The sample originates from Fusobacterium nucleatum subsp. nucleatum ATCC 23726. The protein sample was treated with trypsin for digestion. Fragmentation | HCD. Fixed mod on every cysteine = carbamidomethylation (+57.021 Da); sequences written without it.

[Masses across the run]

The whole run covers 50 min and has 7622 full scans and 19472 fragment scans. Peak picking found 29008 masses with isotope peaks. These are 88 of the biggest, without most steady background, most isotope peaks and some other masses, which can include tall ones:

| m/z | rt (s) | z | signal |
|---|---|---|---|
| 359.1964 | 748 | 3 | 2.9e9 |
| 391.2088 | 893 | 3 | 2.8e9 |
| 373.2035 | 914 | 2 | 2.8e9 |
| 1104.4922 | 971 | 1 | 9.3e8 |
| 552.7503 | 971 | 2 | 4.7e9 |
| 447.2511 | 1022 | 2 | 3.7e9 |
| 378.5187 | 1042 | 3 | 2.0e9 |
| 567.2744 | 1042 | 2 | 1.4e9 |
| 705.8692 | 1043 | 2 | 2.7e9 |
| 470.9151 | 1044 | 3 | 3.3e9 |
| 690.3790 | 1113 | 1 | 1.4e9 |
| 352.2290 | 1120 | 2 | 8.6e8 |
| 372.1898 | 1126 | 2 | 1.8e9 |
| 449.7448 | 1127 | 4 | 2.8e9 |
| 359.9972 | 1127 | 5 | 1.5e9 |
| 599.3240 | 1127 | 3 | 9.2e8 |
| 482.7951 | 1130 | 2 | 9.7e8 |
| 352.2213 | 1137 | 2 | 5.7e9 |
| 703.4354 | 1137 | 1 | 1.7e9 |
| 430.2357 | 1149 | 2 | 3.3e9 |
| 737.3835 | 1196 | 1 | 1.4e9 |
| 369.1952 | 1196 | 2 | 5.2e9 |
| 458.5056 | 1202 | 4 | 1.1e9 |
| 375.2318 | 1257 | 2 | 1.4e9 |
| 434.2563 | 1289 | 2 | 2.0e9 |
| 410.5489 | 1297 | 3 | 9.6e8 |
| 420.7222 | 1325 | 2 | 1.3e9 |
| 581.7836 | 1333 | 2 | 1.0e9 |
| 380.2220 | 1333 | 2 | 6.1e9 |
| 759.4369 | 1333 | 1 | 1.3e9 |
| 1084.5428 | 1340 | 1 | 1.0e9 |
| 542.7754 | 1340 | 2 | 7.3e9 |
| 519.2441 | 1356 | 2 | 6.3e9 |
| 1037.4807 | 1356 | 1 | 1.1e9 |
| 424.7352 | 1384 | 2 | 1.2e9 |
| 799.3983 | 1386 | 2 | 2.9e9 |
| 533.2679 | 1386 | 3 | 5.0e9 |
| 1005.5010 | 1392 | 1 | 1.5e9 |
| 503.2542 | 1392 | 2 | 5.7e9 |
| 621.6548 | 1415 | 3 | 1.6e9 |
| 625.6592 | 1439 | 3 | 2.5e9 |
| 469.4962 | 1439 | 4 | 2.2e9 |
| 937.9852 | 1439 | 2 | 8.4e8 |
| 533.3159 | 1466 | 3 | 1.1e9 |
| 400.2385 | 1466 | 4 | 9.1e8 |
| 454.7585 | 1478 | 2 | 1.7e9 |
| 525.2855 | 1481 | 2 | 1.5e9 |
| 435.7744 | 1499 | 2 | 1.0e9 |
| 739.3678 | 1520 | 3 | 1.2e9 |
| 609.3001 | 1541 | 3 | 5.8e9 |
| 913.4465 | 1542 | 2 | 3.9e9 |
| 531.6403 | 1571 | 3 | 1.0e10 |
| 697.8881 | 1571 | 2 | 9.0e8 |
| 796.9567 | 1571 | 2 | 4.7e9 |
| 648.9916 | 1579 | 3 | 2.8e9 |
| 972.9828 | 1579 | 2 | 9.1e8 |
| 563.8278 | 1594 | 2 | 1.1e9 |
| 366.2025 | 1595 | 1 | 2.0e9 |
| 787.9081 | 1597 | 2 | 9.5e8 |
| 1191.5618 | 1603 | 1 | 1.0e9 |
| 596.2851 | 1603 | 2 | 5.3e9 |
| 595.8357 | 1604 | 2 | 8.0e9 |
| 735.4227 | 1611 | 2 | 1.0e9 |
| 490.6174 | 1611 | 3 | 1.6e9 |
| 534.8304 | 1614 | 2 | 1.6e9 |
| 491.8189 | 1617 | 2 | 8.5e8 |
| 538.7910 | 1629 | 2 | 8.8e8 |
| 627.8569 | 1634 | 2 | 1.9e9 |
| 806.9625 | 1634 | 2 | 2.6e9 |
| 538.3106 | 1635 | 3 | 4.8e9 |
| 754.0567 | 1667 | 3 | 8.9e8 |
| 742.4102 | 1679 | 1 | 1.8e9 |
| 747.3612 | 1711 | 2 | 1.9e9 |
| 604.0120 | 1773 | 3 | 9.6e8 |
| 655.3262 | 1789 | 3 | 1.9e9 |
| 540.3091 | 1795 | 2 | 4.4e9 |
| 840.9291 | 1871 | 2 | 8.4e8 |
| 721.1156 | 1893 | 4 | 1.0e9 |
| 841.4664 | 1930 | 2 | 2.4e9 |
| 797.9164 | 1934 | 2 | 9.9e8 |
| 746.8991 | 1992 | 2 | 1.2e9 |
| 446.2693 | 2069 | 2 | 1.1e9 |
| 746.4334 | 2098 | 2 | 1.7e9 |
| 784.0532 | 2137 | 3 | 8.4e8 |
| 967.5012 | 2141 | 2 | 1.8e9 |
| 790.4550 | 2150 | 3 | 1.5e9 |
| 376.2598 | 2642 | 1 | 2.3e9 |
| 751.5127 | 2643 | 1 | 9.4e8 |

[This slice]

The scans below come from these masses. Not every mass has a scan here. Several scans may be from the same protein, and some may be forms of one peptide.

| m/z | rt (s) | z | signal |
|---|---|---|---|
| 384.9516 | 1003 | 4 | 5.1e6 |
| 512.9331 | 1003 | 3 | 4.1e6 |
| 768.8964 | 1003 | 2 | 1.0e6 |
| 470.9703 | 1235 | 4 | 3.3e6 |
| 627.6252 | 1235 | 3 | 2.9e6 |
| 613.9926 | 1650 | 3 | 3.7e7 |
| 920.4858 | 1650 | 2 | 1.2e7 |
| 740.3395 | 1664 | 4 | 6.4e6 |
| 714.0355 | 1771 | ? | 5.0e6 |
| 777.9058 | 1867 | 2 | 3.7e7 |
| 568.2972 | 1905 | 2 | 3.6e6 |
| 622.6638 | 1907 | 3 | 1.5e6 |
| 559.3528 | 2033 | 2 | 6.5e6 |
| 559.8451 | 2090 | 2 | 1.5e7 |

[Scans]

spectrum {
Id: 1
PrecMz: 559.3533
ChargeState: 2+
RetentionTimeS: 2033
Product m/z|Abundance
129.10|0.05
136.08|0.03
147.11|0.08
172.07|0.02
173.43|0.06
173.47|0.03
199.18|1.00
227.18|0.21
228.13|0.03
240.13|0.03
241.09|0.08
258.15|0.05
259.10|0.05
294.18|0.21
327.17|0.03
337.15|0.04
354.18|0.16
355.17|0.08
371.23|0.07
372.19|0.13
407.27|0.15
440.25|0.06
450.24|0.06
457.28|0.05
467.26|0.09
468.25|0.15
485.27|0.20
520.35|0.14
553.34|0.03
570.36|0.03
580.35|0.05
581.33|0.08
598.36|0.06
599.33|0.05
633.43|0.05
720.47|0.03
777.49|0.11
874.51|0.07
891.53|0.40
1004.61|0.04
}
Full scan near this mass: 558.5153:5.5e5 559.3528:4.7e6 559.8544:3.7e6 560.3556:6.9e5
Interpretation: LINGSILIFK, 99%
Source protein: N-acetylglucosamine-6-phosphate deacetylase (nagA, D5RCG4)
Peak assignments:
129.10 y1-H2O
147.11 y1
172.07 NG internal
199.18 a2
227.18 b2
228.13 IN internal
240.13 GSI-H2O internal
241.09 NGS-H2O internal
258.15 GSI internal
259.10 NGS internal
294.18 y2
371.23 GSIL internal
372.19 INGS internal
407.27 y3
457.28 a5
467.26 b5-H2O
468.25 b5-NH3
485.27 b5
520.35 y4
570.36 a6
580.35 b6-H2O
581.33 b6-NH3
598.36 b6
633.43 y5
720.47 y6
777.49 y7
874.51 y8-NH3
891.53 y8
1004.61 y9

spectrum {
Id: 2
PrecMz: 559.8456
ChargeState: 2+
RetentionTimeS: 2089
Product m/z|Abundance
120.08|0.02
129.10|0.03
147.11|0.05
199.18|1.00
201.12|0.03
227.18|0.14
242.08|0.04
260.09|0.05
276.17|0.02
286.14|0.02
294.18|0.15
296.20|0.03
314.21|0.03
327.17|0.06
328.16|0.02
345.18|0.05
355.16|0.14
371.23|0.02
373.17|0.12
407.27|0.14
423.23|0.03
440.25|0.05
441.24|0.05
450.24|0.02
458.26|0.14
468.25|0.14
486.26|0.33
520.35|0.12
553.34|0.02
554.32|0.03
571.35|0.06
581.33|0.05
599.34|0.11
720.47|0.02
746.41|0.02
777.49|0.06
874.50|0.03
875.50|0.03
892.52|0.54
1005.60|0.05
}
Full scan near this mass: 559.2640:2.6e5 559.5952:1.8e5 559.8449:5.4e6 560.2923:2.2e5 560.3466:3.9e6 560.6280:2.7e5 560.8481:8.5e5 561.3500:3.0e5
Against scan 1, this peptide measures about 0.98 Da heavier. Recurring here: scan 1's b2, y1, y2, y3, y4, y6 and y7. Shifted by that mass: scan 1's b5 to 486.26, b6 to 599.34, y8 to 892.52, y9 to 1005.60.
Interpretation: LIN[Deamidated]GSILIFK, 99%
Source protein: N-acetylglucosamine-6-phosphate deacetylase (nagA, D5RCG4)
Peak assignments:
120.08 Imm-F
129.10 y1-H2O
147.11 y1
199.18 a2
201.12 SI internal
227.18 b2
242.08 N[Deamidated]GS-H2O internal
260.09 N[Deamidated]GS internal
276.17 y2-H2O
286.14 IN[Deamidated]G internal
294.18 y2
314.21 a3
371.23 GSIL internal
373.17 IN[Deamidated]GS internal
407.27 y3
458.26 a5
468.25 b5-H2O
486.26 b5
520.35 y4
571.35 a6
581.33 b6-H2O
599.34 b6
720.47 y6
777.49 y7
874.50 y8-H2O
875.50 y8-NH3
892.52 y8
1005.60 y9

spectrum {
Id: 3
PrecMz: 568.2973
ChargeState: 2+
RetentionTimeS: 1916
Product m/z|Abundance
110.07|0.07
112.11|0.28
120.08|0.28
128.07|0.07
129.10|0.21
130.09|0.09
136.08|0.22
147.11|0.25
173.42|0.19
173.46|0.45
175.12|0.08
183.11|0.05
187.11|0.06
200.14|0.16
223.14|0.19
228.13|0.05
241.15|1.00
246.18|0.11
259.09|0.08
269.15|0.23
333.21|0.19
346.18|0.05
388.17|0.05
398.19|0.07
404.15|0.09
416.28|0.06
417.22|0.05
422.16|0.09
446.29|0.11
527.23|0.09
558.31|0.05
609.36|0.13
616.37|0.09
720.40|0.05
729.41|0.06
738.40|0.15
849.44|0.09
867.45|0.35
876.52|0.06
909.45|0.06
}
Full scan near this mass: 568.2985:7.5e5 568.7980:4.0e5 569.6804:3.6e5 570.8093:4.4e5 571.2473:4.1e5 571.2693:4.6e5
Interpretation: [Delta:H(2)C(2)]-ELEEYLSVK, 75%; or [Delta:H(2)C(2)]-EIEEYLSVK, 10%
The sequence fits with Ile and with Leu.
Source protein: N-acetylglucosamine-6-phosphate deacetylase (nagA, D5RCG4)
Peak assignments, taking the likeliest candidate:
128.07 a1
129.10 y1-H2O
130.09 y1-NH3
136.08 Imm-Y
147.11 y1
187.11 SV internal
241.15 a2
246.18 y2
259.09 EE internal
269.15 b2
333.21 y3
398.19 b3
446.29 y4
527.23 b4
609.36 y5
738.40 y6
849.44 y7-H2O
867.45 y7

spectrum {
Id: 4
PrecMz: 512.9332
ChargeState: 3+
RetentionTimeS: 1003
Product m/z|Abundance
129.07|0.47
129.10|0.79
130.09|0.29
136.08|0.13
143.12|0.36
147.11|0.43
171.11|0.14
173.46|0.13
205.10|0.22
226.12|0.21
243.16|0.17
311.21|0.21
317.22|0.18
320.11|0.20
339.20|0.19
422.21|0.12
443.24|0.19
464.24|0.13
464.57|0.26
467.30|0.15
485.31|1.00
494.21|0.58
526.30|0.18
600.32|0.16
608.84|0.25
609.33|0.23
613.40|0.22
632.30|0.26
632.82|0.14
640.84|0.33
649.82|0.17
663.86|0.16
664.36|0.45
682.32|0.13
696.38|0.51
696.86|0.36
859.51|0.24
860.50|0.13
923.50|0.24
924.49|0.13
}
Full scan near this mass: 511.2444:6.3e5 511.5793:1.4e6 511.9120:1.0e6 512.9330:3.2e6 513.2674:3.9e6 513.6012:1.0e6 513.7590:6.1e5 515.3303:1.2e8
Interpretation: GAQNDKYM[Oxidation]KPAGIK, 99%
Source protein: N-acetylglucosamine-6-phosphate deacetylase (nagA, D5RCG4)
Peak assignments:
129.07 b2
129.10 y1-H2O
130.09 y1-NH3
136.08 Imm-Y
147.11 y1
226.12 PAG internal
243.16 y5^2
317.22 y3
339.20 PAGI internal
485.31 y5
526.30 y9^2
608.84 y11-CH4SO^2
613.40 y6
640.84 y11^2
859.51 y8-CH4SO
923.50 y8

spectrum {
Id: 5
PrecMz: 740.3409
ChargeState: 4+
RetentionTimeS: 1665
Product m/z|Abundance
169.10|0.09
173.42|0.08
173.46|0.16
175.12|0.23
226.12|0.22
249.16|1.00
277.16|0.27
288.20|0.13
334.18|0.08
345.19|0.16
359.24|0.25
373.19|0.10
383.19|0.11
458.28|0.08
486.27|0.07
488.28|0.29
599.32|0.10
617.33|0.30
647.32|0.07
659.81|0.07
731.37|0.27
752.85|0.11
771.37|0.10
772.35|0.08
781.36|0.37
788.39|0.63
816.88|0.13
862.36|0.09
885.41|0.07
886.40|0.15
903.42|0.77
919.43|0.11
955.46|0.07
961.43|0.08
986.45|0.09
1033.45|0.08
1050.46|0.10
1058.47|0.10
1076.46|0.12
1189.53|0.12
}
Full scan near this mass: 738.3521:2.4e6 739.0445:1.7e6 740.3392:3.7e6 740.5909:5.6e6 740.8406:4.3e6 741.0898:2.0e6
Interpretation: YLGPAFIDVHTHGADGADAM[Oxidation]DGNEEALR, 90%
Source protein: N-acetylglucosamine-6-phosphate deacetylase (nagA, D5RCG4)
Peak assignments:
169.10 PA internal
175.12 y1
226.12 GPA internal
249.16 a2
277.16 b2
288.20 y2
334.18 b3
359.24 y3
373.19 GPAF internal
488.28 y4
599.32 y5-H2O
617.33 y5
731.37 y6
771.37 y7-NH3
788.39 y7
885.41 y8-H2O
903.42 y8
919.43 b18^2
986.45 y9-CH4SO
1050.46 y9

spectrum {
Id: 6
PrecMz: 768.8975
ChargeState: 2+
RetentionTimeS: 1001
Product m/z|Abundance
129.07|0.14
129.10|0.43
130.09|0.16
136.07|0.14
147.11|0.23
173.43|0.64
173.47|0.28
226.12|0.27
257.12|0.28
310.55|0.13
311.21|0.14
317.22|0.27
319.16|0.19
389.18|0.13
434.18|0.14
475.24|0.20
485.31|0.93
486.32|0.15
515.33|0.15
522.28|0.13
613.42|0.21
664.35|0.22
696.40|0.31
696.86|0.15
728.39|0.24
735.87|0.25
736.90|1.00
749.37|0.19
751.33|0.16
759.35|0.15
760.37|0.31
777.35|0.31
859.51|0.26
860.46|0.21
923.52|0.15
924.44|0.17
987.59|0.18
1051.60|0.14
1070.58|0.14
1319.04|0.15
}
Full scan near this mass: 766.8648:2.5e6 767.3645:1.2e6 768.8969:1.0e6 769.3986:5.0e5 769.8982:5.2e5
Same neutral mass as scan 4, in a different charge state and at about the same time. Recurring here: scan 4's b2, y1, y3, y5 and y8.
Interpretation: GAQNDKYM[Oxidation]KPAGIK, 99%
Source protein: N-acetylglucosamine-6-phosphate deacetylase (nagA, D5RCG4)
Peak assignments:
129.07 b2
129.10 y1-H2O
130.09 y1-NH3
136.07 Imm-Y
147.11 y1
226.12 PAG internal
257.12 b3
317.22 y3
389.18 b7^2
485.31 y5
736.90 precursor-CH4SO^2
759.35 b7-H2O
760.37 precursor-NH3^2
777.35 b7
859.51 y8-CH4SO
923.52 y8
1051.60 y9

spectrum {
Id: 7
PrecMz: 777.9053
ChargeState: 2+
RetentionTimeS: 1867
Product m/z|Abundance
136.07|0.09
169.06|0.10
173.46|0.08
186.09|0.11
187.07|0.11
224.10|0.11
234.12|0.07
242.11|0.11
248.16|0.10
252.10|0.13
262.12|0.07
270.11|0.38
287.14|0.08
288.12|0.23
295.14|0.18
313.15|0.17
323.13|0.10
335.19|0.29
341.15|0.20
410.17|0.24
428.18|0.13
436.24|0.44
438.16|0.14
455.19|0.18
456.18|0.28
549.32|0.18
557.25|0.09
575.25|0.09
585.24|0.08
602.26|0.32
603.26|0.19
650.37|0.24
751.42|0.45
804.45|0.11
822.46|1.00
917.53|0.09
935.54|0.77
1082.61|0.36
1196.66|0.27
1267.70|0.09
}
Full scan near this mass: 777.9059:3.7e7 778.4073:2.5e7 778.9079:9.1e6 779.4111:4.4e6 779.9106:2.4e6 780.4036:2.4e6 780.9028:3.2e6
Interpretation: EGTANFLATTLTSTK, 99%
Source protein: N-acetylglucosamine-6-phosphate deacetylase (nagA, D5RCG4)
Peak assignments:
169.06 b2-H2O
186.09 AN internal
187.07 b2
234.12 NF-CO internal
248.16 y2
262.12 NF internal
270.11 b3-H2O
287.14 TAN internal
288.12 b3
335.19 y3
341.15 b4-H2O
436.24 y4
455.19 b5-H2O
456.18 b5-NH3
549.32 y5
602.26 b6-H2O
650.37 y6
751.42 y7
804.45 y8-H2O
822.46 y8
917.53 y9-H2O
935.54 y9
1082.61 y10
1196.66 y11
1267.70 y12

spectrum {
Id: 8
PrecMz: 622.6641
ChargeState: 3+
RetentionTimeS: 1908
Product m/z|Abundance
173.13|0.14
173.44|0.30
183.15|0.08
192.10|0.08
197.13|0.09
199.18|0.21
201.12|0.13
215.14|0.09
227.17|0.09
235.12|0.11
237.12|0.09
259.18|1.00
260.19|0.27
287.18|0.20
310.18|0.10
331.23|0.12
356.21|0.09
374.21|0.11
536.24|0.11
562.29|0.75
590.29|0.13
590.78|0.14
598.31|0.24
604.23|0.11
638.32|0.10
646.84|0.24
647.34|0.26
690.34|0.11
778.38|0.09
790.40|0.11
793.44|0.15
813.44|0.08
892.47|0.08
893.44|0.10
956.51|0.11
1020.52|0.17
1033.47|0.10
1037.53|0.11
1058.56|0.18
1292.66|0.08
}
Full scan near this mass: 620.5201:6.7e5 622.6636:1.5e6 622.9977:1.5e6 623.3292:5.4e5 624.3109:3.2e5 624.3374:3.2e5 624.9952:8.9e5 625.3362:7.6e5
Interpretation: [Delta:H(2)C(2)]-LFSISPHNQENLEAIK, 80%; or another sequence or form, 20%
Source protein: N-acetylglucosamine-6-phosphate deacetylase (nagA, D5RCG4), if the peptide is right
Peak assignments:
259.18 a2
287.18 b2
331.23 y3
374.21 b3
590.29 b10^2
598.31 y10^2
638.32 b11-H2O^2
646.84 y11^2
647.34 y11^2 iso1
690.34 y12^2
790.40 y14^2
1058.56 y9
1292.66 y11

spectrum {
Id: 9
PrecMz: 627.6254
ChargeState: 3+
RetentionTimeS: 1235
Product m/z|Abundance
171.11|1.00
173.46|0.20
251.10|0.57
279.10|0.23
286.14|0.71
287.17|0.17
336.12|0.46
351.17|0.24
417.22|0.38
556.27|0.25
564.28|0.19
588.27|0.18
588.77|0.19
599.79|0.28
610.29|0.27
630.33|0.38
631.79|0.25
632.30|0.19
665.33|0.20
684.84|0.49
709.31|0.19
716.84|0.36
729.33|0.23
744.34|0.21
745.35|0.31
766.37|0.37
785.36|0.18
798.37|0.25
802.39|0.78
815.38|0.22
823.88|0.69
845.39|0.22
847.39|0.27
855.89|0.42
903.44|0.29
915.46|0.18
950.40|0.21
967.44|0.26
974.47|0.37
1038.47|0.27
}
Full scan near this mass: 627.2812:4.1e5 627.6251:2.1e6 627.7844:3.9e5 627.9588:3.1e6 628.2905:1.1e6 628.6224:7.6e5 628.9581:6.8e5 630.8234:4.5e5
Interpretation: AVDYGLSHATHTYNGM[Oxidation]K, 99%
Source protein: N-acetylglucosamine-6-phosphate deacetylase (nagA, D5RCG4)
Peak assignments:
171.11 b2
286.14 b3
336.12 DYG internal
351.17 y3
556.27 y10-CH4SO^2
564.28 y5-CH4SO
588.27 y10^2
588.77 y10^2 iso1
599.79 y11-CH4SO^2
631.79 y11^2
684.84 y13-CH4SO^2
716.84 y13^2
729.33 y6
766.37 y14-CH4SO^2
785.36 b15-H2O^2
798.37 y14^2
802.39 y7-CH4SO
823.88 y15-CH4SO^2
855.89 y15^2
903.44 y8-CH4SO
950.40 y8-NH3
967.44 y8
974.47 y9-CH4SO
1038.47 y9

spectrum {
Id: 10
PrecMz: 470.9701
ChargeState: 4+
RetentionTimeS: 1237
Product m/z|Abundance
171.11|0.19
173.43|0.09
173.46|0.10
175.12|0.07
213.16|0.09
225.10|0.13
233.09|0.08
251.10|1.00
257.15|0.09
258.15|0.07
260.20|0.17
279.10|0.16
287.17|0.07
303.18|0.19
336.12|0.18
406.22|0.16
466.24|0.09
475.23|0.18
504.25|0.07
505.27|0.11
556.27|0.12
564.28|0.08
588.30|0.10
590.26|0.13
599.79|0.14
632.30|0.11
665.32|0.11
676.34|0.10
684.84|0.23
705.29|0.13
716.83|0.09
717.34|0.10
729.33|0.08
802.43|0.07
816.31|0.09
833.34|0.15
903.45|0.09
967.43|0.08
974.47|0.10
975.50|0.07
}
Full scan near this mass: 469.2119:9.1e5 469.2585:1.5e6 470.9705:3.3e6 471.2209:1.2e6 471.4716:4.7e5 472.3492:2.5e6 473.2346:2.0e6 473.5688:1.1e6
Same neutral mass as scan 9, at another charge and at about the same time. Recurring here: that scan's b2, y6, y8 and y13^2.
Interpretation: AVDYGLSHATHTYNGM[Oxidation]K, 90%
Source protein: N-acetylglucosamine-6-phosphate deacetylase (nagA, D5RCG4)
Peak assignments:
171.11 b2
258.15 a3
287.17 y3-CH4SO
564.28 y5-CH4SO
665.32 y6-CH4SO
684.84 y13-CH4SO^2
716.83 y13^2
729.33 y6
967.43 y8
974.47 y9-CH4SO

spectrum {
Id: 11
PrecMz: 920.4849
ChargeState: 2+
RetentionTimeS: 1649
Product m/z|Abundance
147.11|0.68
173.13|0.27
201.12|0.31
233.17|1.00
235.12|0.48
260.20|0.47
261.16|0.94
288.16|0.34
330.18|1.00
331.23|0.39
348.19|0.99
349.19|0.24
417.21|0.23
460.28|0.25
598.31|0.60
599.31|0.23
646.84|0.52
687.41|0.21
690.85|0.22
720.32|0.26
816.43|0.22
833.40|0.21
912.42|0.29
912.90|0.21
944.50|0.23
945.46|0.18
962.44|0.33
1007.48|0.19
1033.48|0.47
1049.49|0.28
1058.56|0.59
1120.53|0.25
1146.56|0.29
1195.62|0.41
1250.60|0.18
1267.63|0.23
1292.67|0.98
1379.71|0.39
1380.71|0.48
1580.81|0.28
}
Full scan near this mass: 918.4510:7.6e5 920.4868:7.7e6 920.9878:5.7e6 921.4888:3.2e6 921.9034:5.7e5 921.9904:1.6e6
Interpretation: LFSISPHNQENLEAIK, 99%
Source protein: N-acetylglucosamine-6-phosphate deacetylase (nagA, D5RCG4)
Peak assignments:
147.11 y1
173.13 SI-CO internal
201.12 SI internal
233.17 a2
260.20 y2
261.16 b2
288.16 SIS internal
330.18 b3-H2O
331.23 y3
348.19 b3
460.28 y4
598.31 y10^2
646.84 y11^2
687.41 y6
690.85 b12^2
944.50 y8
1058.56 y9
1195.62 y10
1250.60 b11-NH3
1267.63 b11
1292.67 y11
1379.71 y12
1380.71 b12
1580.81 b14

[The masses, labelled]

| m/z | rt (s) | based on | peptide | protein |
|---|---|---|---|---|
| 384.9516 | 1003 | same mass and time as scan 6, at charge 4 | GAQNDKYM[Oxidation]KPAGIK | nagA |
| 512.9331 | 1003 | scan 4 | GAQNDKYM[Oxidation]KPAGIK | nagA |
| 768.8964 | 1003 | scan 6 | GAQNDKYM[Oxidation]KPAGIK | nagA |
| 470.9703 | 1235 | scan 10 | AVDYGLSHATHTYNGM[Oxidation]K | nagA |
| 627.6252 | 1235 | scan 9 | AVDYGLSHATHTYNGM[Oxidation]K | nagA |
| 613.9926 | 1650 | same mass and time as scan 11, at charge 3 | LFSISPHNQENLEAIK | nagA |
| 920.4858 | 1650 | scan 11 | LFSISPHNQENLEAIK | nagA |
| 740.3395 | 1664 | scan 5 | YLGPAFIDVHTHGADGADAM[Oxidation]DGNEEALR | nagA |
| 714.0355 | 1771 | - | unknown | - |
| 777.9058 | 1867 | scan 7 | EGTANFLATTLTSTK | nagA |
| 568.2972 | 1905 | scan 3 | [Delta:H(2)C(2)]-ELEEYLSVK (I or L uncertain) | nagA |
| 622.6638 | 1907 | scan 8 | [Delta:H(2)C(2)]-LFSISPHNQENLEAIK (uncertain) | nagA, if the peptide is right |
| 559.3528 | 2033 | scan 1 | LINGSILIFK | nagA |
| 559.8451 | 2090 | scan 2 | LIN[Deamidated]GSILIFK | nagA |

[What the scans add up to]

- Scans 1, 2, 3, 4, 5, 6, 7, 9, 10 and 11: 7 peptides of N-acetylglucosamine-6-phosphate deacetylase (nagA, D5RCG4). These scans cover residues 17-26, 54-81, 90-104, 143-165, 171-186 and 210-226 of its 386 residues. Scan 8 may belong here too.